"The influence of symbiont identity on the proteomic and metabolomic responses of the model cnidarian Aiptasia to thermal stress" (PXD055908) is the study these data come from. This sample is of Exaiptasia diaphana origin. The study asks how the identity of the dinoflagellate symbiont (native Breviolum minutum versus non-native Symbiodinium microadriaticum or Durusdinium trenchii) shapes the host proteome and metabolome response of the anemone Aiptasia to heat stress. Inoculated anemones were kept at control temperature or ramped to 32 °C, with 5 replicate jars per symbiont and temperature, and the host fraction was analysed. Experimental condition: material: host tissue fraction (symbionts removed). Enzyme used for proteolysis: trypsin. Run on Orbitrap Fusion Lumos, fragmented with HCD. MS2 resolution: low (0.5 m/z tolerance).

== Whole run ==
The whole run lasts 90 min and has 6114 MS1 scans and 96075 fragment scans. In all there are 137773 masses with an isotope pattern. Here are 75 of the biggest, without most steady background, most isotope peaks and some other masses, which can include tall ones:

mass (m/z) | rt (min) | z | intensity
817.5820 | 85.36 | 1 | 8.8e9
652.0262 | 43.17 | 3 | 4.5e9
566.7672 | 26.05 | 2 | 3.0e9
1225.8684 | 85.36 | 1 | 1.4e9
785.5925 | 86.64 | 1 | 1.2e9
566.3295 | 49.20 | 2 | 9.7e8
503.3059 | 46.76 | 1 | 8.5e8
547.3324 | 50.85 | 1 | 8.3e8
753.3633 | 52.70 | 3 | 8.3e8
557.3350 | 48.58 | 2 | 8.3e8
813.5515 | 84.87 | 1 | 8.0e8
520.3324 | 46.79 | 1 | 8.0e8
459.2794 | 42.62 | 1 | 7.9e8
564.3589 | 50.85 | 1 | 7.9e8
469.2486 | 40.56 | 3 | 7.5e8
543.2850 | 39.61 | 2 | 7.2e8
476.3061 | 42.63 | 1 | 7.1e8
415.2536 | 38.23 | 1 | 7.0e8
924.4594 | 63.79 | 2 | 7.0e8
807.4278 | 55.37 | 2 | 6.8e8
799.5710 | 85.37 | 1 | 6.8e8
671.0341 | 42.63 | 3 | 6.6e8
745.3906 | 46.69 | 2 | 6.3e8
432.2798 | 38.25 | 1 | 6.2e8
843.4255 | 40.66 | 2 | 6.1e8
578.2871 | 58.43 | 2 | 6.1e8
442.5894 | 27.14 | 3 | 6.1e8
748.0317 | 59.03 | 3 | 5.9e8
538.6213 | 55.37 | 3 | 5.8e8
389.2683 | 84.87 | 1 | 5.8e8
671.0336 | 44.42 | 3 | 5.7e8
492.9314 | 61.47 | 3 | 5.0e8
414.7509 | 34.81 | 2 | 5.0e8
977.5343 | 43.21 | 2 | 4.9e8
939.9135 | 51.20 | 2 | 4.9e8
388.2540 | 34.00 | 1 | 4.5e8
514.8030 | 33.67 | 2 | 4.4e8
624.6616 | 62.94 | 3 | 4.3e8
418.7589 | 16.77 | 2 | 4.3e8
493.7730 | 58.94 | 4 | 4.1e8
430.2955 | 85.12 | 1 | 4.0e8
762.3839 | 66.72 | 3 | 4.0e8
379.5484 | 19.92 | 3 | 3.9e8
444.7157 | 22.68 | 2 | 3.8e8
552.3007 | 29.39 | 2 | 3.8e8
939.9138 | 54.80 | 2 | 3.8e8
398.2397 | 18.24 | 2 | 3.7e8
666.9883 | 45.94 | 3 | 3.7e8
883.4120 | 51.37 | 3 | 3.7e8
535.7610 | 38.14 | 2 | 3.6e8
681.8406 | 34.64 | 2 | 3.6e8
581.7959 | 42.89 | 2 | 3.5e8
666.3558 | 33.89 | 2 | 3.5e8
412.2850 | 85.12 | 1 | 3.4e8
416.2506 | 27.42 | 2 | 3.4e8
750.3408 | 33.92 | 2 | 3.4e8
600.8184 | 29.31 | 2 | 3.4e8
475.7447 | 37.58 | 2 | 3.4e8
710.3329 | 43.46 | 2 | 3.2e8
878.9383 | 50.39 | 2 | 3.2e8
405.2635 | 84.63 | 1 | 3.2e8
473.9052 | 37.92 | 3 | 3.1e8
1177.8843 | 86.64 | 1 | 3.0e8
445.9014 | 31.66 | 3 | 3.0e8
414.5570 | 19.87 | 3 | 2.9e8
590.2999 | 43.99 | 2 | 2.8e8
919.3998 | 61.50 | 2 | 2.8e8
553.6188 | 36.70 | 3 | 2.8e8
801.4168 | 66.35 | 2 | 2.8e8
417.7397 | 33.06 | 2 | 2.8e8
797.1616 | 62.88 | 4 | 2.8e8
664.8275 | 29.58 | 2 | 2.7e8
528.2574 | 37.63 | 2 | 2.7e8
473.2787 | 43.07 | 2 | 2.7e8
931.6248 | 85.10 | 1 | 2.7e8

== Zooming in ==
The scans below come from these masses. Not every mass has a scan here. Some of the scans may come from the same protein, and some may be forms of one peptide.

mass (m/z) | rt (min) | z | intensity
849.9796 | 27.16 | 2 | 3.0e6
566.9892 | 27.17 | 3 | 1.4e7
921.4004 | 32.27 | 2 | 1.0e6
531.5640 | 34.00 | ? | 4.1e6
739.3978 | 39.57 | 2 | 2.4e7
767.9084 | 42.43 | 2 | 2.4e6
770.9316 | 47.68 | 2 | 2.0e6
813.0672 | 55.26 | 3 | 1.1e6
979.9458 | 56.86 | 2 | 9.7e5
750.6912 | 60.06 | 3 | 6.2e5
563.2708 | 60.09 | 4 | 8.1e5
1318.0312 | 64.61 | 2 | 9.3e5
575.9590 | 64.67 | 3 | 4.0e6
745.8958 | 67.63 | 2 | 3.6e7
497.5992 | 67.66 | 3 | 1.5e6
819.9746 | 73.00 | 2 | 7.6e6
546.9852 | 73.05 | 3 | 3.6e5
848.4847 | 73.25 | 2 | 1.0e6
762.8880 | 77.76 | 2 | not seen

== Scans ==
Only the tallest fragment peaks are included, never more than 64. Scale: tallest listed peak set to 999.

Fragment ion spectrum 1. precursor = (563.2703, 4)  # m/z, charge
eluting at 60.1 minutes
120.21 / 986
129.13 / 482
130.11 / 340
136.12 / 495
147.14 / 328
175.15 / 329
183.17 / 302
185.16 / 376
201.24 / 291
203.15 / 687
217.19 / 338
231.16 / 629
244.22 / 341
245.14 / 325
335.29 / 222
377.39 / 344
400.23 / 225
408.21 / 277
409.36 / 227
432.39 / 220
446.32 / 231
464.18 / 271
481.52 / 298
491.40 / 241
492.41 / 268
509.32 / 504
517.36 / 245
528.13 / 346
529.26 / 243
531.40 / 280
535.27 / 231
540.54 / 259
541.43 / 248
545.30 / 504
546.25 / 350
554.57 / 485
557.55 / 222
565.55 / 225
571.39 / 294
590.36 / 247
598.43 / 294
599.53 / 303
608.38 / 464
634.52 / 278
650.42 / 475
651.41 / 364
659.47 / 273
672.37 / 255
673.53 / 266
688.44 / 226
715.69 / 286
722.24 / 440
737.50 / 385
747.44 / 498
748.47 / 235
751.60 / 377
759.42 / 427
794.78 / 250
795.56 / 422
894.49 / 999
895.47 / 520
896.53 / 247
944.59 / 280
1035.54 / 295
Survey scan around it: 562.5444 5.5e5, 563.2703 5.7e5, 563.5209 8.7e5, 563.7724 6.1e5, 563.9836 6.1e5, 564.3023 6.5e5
Marked peaks: y1 +K (147.14), y5 (688.44), y6 +A (759.42), y8 +YL (1035.54), y10++ +FY (673.53), y11++ +P (722.24), b4 (509.32), b6 +VE (737.50), y1-H2O (129.13), b4-H2O (491.40), b5-H2O (590.36), b5 or b10++ (608.38), immonium F (120.21), immonium Y (136.12)
Matches:
1) EHQNVEAPFYYLAQEFHK 0.99

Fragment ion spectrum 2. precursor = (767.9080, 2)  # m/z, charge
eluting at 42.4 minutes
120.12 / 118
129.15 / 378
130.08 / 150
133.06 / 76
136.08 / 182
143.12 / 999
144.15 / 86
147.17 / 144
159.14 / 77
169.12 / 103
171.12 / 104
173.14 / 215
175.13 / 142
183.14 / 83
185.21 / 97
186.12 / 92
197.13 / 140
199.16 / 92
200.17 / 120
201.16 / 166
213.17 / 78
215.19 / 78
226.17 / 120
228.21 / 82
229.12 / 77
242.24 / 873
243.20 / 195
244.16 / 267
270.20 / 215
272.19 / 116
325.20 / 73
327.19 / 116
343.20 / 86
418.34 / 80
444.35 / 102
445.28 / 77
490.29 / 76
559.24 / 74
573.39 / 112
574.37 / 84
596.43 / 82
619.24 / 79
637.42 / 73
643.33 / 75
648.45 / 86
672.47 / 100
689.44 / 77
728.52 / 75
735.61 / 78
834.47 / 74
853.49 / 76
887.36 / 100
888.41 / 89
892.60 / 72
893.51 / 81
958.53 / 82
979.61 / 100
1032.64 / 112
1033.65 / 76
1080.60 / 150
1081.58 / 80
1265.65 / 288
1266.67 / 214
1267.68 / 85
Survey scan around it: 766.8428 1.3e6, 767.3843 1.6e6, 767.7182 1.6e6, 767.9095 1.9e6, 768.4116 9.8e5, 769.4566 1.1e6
Marked peaks: y1 +K (147.17), y2 +P (244.16), y4 +SL (444.35), y5 +E (573.39), y6 +V (672.47), y7++ +Y (418.34), y8 +G (892.60), y9 +S (979.61), y9++ (490.29), y10 +T (1080.60), y12 +GQ (1265.65), b1 +(+57.02)-L (171.12), b2 +V (270.20), b3 +G (327.19), b6 +QTS (643.33), y1-H2O (129.15), y2-H2O (226.17), a1 (143.12), a2 (242.24), immonium Y (136.08), y10 isotope (1081.58), y12 isotope (1266.67)
Matches:
1) (+57.02)-LVGQTSGYVESLPK 0.85
2) other 0.15

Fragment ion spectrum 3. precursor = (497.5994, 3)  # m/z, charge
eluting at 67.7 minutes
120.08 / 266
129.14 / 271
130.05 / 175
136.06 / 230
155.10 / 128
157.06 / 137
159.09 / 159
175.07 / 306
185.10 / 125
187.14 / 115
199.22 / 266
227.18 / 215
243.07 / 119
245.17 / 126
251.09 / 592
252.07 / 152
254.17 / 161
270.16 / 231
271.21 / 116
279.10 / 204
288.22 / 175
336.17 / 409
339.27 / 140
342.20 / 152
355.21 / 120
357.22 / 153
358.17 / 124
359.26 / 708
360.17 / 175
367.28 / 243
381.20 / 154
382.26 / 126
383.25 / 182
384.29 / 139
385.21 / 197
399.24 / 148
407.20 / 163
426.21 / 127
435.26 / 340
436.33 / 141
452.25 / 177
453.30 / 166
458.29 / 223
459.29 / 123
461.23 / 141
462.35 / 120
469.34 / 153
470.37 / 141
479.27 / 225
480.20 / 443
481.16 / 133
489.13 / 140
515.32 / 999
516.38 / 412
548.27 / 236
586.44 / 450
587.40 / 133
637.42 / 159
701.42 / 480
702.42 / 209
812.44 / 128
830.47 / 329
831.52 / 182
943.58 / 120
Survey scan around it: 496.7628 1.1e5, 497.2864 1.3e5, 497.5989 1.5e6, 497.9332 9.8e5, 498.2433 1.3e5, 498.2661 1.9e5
Marked peaks: y1 +R (175.07), y2 +L (288.22), y3 +A (359.26), y4 +V (458.29), y5 +G (515.32), y6 +A (586.44), y7 +D (701.42), y8 +E (830.47), y9 +L (943.58), b2 +DY (279.10), b3 +G (336.17), b4 +V (435.26), b5 +L (548.27), y2-H2O (270.16), a2 (251.09), y3-NH3 or y7-H2O++ (342.20), immonium Y (136.06), y3 isotope (360.17), y5 isotope (516.38), y6 isotope (587.40), y7 isotope (702.42), y8 isotope (831.52)
Matches:
1) DYGVLLEDAGVALR 0.99

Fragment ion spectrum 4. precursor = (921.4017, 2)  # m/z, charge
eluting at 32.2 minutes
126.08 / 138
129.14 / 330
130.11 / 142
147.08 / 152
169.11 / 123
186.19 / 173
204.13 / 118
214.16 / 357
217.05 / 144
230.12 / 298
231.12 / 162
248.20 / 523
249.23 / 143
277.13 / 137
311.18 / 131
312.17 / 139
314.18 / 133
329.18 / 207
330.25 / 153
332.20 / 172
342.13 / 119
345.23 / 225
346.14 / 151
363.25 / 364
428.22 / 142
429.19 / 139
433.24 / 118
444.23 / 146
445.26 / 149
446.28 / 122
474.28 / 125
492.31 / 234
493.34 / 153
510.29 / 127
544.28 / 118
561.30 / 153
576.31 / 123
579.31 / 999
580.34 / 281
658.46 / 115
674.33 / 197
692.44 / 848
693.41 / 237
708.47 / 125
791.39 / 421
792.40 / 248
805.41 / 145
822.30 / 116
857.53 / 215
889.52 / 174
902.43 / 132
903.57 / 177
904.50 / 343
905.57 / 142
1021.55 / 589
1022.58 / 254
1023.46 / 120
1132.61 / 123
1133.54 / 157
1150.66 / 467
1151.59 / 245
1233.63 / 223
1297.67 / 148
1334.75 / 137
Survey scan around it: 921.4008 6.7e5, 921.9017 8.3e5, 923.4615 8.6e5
Marked peaks: y1 +K (147.08), y2 +T (248.20), y3 +D (363.25), y4 +E (492.31), y5 +S (579.31), y6 +L (692.44), y7 +V (791.39), y9 +TE (1021.55), y10 +E (1150.66), y11 +M(+15.99) (1297.67), b2 +VN (214.16), b3 +D (329.18), b4 +D (444.23), y1-H2O (129.14), y3-H2O (345.23), y4-H2O (474.28), y5-H2O (561.30), b3-H2O (311.18), b3-NH3 (312.17), b6-H2O (674.33), a2 (186.19), y10-NH3 or b10-NH3 (1133.54), y5 isotope (580.34), y6 isotope (693.41), y7 isotope (792.40), y9 isotope (1022.58), y10 isotope (1151.59)
Matches:
1) VNDDTM(+15.99)ETEVLSEDTK 0.99

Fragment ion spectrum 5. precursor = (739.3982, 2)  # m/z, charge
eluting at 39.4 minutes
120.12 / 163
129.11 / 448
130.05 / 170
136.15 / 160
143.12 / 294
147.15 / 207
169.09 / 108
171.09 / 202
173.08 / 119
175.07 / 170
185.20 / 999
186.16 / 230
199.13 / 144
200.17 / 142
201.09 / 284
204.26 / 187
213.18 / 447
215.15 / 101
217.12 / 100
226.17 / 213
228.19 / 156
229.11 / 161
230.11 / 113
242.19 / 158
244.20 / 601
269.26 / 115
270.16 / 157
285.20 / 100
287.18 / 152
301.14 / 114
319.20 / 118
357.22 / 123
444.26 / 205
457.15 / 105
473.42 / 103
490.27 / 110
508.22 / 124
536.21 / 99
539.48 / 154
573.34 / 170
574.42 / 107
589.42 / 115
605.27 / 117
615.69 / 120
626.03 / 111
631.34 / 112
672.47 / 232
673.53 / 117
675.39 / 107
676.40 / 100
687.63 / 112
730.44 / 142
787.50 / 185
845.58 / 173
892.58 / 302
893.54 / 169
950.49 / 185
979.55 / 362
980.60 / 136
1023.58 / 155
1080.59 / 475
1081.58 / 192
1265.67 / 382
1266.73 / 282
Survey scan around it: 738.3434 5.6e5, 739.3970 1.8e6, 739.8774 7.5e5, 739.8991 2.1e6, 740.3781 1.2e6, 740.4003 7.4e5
Relative to scan 2, the neutral mass is about 57.02 Da lighter. Shared peaks include that scan's y4, y5, y6, y8, y9, y9++, y10 and y12. Shifted by that mass: that scan's b2 to 213.18, b3 to 270.16.
Marked peaks: y1 +K (147.15), y2 +P (244.20), y3 +L (357.22), y4 +S (444.26), y5 +E (573.34), y6 +V (672.47), y8 +GY (892.58), y9 +S (979.55), y9++ (490.27), y10 +T (1080.59), y12 +GQ (1265.67), b2 +LV (213.18), b3 +G (270.16), y1-H2O (129.11), y2-H2O (226.17), a2 (185.20), a3 (242.19), p-H2O++ (730.44), immonium Y (136.15), y6 isotope (673.53), y8 isotope (893.54), y9 isotope (980.60), y10 isotope (1081.58), y12 isotope (1266.73)
Matches:
1) LVGQTSGYVESLPK 0.99

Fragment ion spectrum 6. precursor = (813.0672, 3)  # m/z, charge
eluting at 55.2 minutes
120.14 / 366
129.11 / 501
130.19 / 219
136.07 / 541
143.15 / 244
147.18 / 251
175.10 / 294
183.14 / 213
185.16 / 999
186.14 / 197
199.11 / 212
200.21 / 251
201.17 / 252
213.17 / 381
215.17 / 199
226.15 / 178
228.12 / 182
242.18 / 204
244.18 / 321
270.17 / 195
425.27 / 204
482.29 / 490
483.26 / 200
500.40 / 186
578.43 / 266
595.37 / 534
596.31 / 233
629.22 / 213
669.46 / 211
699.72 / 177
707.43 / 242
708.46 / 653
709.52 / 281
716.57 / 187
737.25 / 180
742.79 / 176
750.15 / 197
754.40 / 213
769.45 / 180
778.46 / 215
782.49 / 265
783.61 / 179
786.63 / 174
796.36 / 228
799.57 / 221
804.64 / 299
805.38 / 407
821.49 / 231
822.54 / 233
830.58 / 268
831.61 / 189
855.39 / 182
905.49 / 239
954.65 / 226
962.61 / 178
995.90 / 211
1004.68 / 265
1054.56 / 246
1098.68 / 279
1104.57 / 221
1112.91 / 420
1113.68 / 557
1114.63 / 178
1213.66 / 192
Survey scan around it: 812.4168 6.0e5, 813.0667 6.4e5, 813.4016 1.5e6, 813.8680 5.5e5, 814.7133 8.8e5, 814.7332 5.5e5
Marked peaks: y1 +R (175.10), y3 +SY (425.27), y4 +G (482.29), y5 +L (595.37), y6 +L (708.46), y7 +L (821.49), y9 +NY (1098.68), y10 +D (1213.66), y13++ +HEE (805.38), y16++ +SEV (962.61), y19++ +TEA (1112.91), b2 +VI (213.17), a2 (185.16), immonium Y (136.07), y4 isotope (483.26), y5 isotope (596.31), y6 isotope (709.52)
Matches:
1) VITEASEVHEEDNYLLLGSYR 0.99

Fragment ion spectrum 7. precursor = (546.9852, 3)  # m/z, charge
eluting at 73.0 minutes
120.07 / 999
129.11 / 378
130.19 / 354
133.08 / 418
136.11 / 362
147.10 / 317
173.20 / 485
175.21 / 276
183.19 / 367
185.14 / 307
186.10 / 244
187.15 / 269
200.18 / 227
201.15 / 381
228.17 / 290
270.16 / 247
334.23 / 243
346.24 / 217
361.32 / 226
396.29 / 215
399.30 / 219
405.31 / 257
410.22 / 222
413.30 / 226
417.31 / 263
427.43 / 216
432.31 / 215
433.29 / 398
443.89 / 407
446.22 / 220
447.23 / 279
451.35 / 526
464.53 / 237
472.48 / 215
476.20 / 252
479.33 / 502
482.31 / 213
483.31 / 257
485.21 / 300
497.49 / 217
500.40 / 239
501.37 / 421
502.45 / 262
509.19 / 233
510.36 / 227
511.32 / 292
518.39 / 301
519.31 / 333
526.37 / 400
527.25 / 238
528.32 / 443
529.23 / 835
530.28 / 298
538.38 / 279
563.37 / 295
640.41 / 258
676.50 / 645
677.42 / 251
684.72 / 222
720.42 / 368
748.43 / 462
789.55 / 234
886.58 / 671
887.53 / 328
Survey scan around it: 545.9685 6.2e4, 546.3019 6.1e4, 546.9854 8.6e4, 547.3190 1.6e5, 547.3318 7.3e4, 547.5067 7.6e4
Marked peaks: y1 +K (147.10), y3 +LT (361.32), y4 +D (476.20), y5 +S (563.37), y6 +L (676.50), y7 +I (789.55), y8 +P (886.58), y8++ (443.89), y9++ +L (500.40), b3 +GGI (228.17), b5 +GQ (413.30), b6 +I (526.37), b7 +N (640.41), b10++ +LPI (482.31), y1-H2O (129.11), b5-NH3 (396.29), a3 (200.18), y6 isotope (677.42), y8 isotope (887.53)
Matches:
1) GGIGQINLPILSDLTK 0.99

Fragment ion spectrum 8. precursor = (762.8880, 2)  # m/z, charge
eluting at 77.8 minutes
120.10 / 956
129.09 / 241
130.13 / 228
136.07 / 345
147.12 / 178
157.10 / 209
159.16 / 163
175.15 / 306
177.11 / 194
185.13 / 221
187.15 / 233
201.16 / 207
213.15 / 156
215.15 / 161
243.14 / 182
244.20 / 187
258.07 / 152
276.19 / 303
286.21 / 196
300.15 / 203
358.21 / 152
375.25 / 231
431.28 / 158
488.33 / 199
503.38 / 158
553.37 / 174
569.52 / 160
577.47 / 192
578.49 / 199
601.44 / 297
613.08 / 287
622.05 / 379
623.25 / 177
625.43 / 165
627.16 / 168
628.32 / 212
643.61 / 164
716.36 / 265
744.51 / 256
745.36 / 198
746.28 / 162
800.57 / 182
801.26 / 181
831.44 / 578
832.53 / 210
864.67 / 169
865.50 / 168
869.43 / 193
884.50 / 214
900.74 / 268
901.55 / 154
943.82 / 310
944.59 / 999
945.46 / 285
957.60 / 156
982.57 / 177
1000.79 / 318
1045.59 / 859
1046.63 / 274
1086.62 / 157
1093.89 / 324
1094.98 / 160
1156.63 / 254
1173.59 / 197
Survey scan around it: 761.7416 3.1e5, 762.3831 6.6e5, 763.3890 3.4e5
Marked peaks: y1 +R (175.15), y3 +AE (375.25), y4 +L (488.33), y5 +I (601.44), y6 +D (716.36), y7 +D (831.44), y8 +I (944.59), y9 +T (1045.59), y10 +Q (1173.59), y1-H2O (157.10), y2-H2O (286.21), y3-NH3 (358.21), y10-NH3 (1156.63), b2-H2O (187.15), a2 (177.11), a5 (553.37), immonium F (120.10), y7 isotope (832.53), y8 isotope (945.46), y9 isotope (1046.63)
Matches:
1) GFFQTIDDILAER 0.99

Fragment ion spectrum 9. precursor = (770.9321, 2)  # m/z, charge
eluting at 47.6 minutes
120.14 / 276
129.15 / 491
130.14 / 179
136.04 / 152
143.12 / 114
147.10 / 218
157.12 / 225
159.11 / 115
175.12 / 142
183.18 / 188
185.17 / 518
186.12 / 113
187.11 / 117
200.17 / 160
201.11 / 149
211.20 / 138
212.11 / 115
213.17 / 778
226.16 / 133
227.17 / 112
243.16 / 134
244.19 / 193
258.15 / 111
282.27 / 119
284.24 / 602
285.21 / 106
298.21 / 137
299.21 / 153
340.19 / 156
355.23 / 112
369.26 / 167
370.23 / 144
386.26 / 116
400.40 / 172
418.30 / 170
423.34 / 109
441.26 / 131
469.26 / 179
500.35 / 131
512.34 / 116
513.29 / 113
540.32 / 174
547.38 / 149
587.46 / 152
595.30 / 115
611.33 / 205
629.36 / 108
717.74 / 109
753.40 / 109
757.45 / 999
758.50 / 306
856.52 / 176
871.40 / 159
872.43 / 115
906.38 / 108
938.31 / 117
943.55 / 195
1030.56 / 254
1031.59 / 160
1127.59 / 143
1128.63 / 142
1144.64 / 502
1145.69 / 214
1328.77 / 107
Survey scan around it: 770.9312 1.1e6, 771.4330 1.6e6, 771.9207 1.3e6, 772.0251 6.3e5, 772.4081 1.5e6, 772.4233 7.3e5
Marked peaks: y1 +K (147.10), y4 +EAA (418.30), y5 +E (547.38), y7 +PL (757.45), y8 +V (856.52), y9 +S (943.55), y10 +S (1030.56), y11 +N (1144.64), y12++ +I (629.36), y13 +A (1328.77), b2 +VL (213.17), b3 +A (284.24), y1-H2O (129.15), y2-H2O (200.17), y11-NH3 (1127.59), a2 (185.17), a4 (369.26), y7 isotope (758.50), y10 isotope (1031.59), y11 isotope (1145.69)
Matches:
1) VLAINSSVPLEEAAK 0.99

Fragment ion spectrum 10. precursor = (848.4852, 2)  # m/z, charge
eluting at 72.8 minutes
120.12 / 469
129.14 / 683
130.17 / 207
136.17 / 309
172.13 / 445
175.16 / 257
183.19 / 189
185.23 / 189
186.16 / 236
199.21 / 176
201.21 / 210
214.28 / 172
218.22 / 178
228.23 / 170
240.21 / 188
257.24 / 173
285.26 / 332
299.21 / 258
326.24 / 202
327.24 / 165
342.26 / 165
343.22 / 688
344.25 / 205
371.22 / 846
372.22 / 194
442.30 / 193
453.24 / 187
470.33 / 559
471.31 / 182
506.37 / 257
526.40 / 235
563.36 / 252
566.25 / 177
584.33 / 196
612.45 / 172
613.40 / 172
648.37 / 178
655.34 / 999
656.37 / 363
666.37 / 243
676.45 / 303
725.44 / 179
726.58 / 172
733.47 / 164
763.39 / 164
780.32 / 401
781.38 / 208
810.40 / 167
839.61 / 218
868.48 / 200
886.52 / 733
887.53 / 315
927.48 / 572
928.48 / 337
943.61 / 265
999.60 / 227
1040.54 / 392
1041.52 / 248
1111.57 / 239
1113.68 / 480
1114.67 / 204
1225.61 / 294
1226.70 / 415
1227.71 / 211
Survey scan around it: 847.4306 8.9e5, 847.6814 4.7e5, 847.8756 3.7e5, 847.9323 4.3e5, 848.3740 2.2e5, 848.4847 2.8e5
Relative to scan 7, the neutral mass is about 57.02 Da heavier. Recurring here: that scan's y5, y6 and y8. Shifted by that mass: scan 7's b3 to 285.26, b5 to 470.33.
Marked peaks: y5 (563.36), y6 +L (676.45), y8 +PI (886.52), y9 +L (999.60), y10 +N (1113.68), y11 +I (1226.70), b2 +(+57.02)-GG (172.13), b3 +I (285.26), b4 +G (342.26), b5 +Q (470.33), b8 +INL (810.40), y1-H2O (129.14), b5-NH3 (453.24), b6-NH3 (566.25), a3 (257.24), a5 (442.30), p-H2O++ (839.61), b5 isotope (471.31), y8 isotope (887.53), y10 isotope (1114.67), y11 isotope (1227.71)
Matches:
1) (+57.02)-GGIGQINLPILSDLTK 0.70
2) other 0.30

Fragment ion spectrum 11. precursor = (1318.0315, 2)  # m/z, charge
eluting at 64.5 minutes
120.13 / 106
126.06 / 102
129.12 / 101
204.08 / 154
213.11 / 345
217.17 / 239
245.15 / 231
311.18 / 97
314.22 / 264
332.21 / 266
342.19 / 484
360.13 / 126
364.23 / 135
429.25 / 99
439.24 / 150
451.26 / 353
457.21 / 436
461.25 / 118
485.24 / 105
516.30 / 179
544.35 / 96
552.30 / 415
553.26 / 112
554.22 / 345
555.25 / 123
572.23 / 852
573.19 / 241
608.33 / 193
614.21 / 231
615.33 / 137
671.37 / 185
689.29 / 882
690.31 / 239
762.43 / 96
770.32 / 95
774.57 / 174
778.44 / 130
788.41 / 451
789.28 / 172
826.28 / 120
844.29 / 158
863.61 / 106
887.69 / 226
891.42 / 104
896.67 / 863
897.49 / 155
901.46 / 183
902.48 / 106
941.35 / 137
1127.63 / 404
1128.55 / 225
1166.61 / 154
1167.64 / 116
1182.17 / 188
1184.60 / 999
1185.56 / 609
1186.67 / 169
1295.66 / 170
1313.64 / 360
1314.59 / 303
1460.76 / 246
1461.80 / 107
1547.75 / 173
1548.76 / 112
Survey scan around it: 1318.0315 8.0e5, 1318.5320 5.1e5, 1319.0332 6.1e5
Marked peaks: y3 +GC(+57.02)K (364.23), y4 +S (451.26), y5 +T (552.30), y6 +H (689.29), y7 +V (788.41), y8 +I (901.46), y10 +PE (1127.63), y11 +G (1184.60), y12 +E (1313.64), y13 +F (1460.76), y14 +S (1547.75), y14++ (774.57), y16++ +PF (896.67), y21++ (1182.17), b4 (485.24), b5 +E (614.21), b7 +DD (844.29), b8 +P (941.35), y1-H2O (129.12), y6-H2O (671.37), y7-H2O (770.32), y11-H2O (1166.61), y12-H2O (1295.66), b7-H2O (826.28), a2 (245.15), a3 (342.19), a4 (457.21), immonium F (120.13), y5 isotope (553.26), y6 isotope (690.31), y7 isotope (789.28), y8 isotope (902.48), y10 isotope (1128.55), y11-H2O isotope (1167.64), y11 isotope (1185.56), y12 isotope (1314.59), y13 isotope (1461.80), y14 isotope (1548.76)
Matches:
1) C(+39.99)EPDEDDPFSFEGPEIVHTSGC(+57.02)K 0.70
2) other 0.30

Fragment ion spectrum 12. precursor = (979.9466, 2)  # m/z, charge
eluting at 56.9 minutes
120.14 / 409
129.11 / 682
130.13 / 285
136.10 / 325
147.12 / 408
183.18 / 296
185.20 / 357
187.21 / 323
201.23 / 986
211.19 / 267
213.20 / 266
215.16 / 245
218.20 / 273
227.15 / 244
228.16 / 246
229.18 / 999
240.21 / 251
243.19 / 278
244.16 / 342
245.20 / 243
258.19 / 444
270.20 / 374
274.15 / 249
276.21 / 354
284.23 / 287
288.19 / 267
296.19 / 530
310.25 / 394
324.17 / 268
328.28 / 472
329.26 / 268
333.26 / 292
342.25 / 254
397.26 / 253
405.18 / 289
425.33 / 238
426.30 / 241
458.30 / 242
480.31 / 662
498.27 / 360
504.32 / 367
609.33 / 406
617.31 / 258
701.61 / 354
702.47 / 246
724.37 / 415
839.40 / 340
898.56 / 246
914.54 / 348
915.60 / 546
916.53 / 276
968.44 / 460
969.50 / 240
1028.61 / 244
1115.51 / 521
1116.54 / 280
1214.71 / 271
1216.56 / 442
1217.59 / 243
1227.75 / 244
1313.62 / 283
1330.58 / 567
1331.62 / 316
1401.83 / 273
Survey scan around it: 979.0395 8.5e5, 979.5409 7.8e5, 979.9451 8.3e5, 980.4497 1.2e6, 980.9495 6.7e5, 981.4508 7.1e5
Marked peaks: y1 +K (147.12), y2 +A (218.20), y3 +D (333.26), y4 +F (480.31), y5 +E (609.33), y6 +D (724.37), y7 +D (839.40), y8 +E (968.44), y9 +F (1115.51), y10 +T (1216.56), y11 +N (1330.58), y16++ (915.60), b2 +EV (229.18), b3 +V (328.28), y1-H2O (129.11), y11-NH3 (1313.62), b2-H2O (211.19), b3-H2O (310.25), b4-H2O (397.26), b5-H2O (498.27), a2 (201.23), immonium F (120.14), y8 isotope (969.50), y9 isotope (1116.54), y11 isotope (1331.62)
Matches:
1) EVVSTINTFEDDEFDAK 0.99

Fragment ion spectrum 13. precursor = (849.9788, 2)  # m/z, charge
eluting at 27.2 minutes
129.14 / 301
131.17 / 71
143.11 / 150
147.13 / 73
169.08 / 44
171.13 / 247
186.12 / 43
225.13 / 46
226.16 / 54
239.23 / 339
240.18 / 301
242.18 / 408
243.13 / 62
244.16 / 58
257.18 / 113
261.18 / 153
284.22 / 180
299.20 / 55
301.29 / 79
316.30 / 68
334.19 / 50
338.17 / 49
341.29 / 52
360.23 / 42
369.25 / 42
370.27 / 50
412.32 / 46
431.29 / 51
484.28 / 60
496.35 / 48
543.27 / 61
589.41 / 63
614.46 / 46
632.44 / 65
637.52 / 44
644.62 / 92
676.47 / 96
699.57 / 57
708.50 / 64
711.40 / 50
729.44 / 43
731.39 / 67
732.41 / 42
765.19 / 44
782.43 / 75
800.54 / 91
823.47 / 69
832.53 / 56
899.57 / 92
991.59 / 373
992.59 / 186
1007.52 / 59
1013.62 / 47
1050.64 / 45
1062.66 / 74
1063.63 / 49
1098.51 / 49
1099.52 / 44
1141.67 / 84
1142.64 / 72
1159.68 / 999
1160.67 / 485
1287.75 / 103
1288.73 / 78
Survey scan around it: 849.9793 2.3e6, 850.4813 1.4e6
Marked peaks: y1 +K (147.13), y2 +N (261.18), y3 +V (360.23), y4 +A (431.29), y6 +GT (589.41), y7 +S (676.47), y8 +F (823.47), y10 +PA (991.59), y10++ (496.35), y11 +A (1062.66), y12 +P (1159.68), y13 +K (1287.75), y13++ (644.62), b2 +AV (171.13), b3 +I (284.22), b4 +Q (412.32), b6 +KP (637.52), b7 +A (708.50), y1-H2O (129.14), y12-H2O (1141.67), a2 (143.11), y10 isotope (992.59), y11 isotope (1063.63), y12 isotope (1160.67), y13 isotope (1288.73)
Matches:
1) AVIQKPAPAFSGTAVNK 0.99

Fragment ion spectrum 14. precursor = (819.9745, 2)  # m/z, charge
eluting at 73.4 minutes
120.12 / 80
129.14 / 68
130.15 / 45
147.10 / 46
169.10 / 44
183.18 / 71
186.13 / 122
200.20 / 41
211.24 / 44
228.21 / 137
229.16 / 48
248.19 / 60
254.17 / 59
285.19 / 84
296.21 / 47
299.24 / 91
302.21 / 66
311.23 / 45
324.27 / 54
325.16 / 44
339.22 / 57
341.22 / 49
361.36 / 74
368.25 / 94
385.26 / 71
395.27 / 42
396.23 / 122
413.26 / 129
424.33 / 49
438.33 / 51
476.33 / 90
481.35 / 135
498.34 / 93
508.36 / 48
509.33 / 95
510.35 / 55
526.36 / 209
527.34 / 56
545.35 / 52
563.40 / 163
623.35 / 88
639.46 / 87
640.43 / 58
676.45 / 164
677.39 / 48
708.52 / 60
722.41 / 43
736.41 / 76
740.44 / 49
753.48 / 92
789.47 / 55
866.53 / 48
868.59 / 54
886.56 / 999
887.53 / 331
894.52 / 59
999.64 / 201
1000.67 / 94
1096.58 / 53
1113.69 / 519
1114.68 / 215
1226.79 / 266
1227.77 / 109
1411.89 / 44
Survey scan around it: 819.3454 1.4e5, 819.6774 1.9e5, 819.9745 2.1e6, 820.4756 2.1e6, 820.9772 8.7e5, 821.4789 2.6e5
Same neutral mass as scan 7, at another charge and at about the same time. Shared peaks include scan 7's b7, y1, y3, y4, y5, y6, y7 and y8.
Marked peaks: y1 +K (147.10), y2 +T (248.19), y3 +L (361.36), y4 +D (476.33), y5 +S (563.40), y6 +L (676.45), y7 +I (789.47), y8 +P (886.56), y9 +L (999.64), y10 +N (1113.69), y11 +I (1226.79), y13 +GQ (1411.89), b3 +GGI (228.21), b4 +G (285.19), b5 +Q (413.26), b6 +I (526.36), b7 +N (640.43), b8 +L (753.48), y1-H2O (129.14), y5-H2O (545.35), y8-H2O (868.59), y10-NH3 (1096.58), b5-H2O (395.27), b5-NH3 (396.23), b6-H2O (508.36), b6-NH3 (509.33), b7-NH3 (623.35), b8-NH3 (736.41), a3 (200.20), a5 (385.26), a6 (498.34), b6 isotope (527.34), y6 isotope (677.39), y8 isotope (887.53), y9 isotope (1000.67), y10 isotope (1114.68), y11 isotope (1227.77)
Matches:
1) GGIGQINLPILSDLTK 0.99

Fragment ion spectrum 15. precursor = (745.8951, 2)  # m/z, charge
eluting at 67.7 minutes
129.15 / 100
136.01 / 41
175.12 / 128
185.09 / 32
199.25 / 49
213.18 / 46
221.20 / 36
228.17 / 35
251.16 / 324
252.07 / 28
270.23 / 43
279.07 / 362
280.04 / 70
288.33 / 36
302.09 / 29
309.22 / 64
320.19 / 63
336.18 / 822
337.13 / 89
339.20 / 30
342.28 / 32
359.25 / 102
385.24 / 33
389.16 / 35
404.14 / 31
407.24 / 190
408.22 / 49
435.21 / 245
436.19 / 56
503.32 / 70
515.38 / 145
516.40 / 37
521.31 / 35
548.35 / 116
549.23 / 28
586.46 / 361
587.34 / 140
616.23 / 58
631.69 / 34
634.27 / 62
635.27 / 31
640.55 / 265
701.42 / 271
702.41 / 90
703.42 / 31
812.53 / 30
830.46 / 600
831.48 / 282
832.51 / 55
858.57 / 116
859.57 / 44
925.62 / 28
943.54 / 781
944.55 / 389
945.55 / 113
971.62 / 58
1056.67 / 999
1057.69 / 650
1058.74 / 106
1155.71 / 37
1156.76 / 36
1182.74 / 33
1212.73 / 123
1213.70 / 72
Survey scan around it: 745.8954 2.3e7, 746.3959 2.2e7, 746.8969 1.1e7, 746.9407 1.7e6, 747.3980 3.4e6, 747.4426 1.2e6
Same neutral mass as scan 3, at another charge and at about the same time. The peaks in common include that scan's y1, y2, y3, y5, y6, y7, y8 and y9.
Marked peaks: y1 +R (175.12), y2 +L (288.33), y3 +A (359.25), y5 +GV (515.38), y6 +A (586.46), y7 +D (701.42), y8 +E (830.46), y9 +L (943.54), y10 +L (1056.67), y11 +V (1155.71), y12 +G (1212.73), b2 +DY (279.07), b3 +G (336.18), b4 +V (435.21), b5 +L (548.35), y2-H2O (270.23), y8-H2O (812.53), y9-H2O (925.62), a2 (251.16), a4 (407.24), immonium Y (136.01), b4 isotope (436.19), y5 isotope (516.40), b5 isotope (549.23), y6 isotope (587.34), y7 isotope (702.41), y8 isotope (831.48), y9 isotope (944.55), y10 isotope (1057.69), y12 isotope (1213.70)
Matches:
1) DYGVLLEDAGVALR 0.99

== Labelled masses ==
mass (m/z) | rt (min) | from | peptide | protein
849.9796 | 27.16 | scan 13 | AVIQKPAPAFSGTAVNK | thioredoxin-dependent peroxiredoxin (A0A913YD01)
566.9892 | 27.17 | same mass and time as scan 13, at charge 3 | AVIQKPAPAFSGTAVNK | thioredoxin-dependent peroxiredoxin (A0A913YD01)
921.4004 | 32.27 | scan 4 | VNDDTM(+15.99)ETEVLSEDTK | Nucleosome assembly protein 1-like 1 (A0A913X693)
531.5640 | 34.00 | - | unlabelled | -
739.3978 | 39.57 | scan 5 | LVGQTSGYVESLPK | Nucleosome assembly protein 1-like 1 (A0A913X693)
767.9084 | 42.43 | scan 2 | (+57.02)-LVGQTSGYVESLPK | Nucleosome assembly protein 1-like 1 (A0A913X693)
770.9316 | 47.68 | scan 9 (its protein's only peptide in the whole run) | VLAINSSVPLEEAAK | 6-phosphogluconolactonase (A0A913XAI3) (rests on one peptide)
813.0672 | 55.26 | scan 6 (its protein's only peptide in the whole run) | VITEASEVHEEDNYLLLGSYR | Strictosidine synthase conserved region domain-containing protein (A0A913XBA5) (rests on one peptide)
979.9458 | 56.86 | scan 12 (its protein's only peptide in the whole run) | EVVSTINTFEDDEFDAK | Uncharacterized protein (A0A913XKE9) (rests on one peptide)
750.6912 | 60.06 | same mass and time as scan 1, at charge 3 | EHQNVEAPFYYLAQEFHK | Intraflagellar transport protein 27 homolog (A0A913XZT6)
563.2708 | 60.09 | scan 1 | EHQNVEAPFYYLAQEFHK | Intraflagellar transport protein 27 homolog (A0A913XZT6)
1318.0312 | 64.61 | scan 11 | C(+39.99)EPDEDDPFSFEGPEIVHTSGC(+57.02)K (uncertain) | Nucleosome assembly protein 1-like 1 (A0A913X693), if the peptide is right
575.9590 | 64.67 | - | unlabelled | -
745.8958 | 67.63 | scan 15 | DYGVLLEDAGVALR | thioredoxin-dependent peroxiredoxin (A0A913YD01)
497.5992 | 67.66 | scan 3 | DYGVLLEDAGVALR | thioredoxin-dependent peroxiredoxin (A0A913YD01)
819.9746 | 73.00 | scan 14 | GGIGQINLPILSDLTK | thioredoxin-dependent peroxiredoxin (A0A913YD01)
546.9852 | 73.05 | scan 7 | GGIGQINLPILSDLTK | thioredoxin-dependent peroxiredoxin (A0A913YD01)
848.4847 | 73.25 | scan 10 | (+57.02)-GGIGQINLPILSDLTK (uncertain) | thioredoxin-dependent peroxiredoxin (A0A913YD01), if the peptide is right
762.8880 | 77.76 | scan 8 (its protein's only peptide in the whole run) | GFFQTIDDILAER | TGF-beta-activated kinase 1 and MAP3K7-binding protein 1 (A0A913XAC6) (rests on one peptide)

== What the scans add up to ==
- Scans 2, 4 and 5: 2 peptides of Nucleosome assembly protein 1-like 1 (A0A913X693). These scans cover residues 47-60 and 158-173 of its 413 residues. Scan 11 may belong here too.
- Scans 3, 7, 13, 14 and 15: 3 peptides of thioredoxin-dependent peroxiredoxin (A0A913YD01). These scans cover residues 50-66, 139-154 and 159-172 of its 243 residues. Scan 10 may belong here too.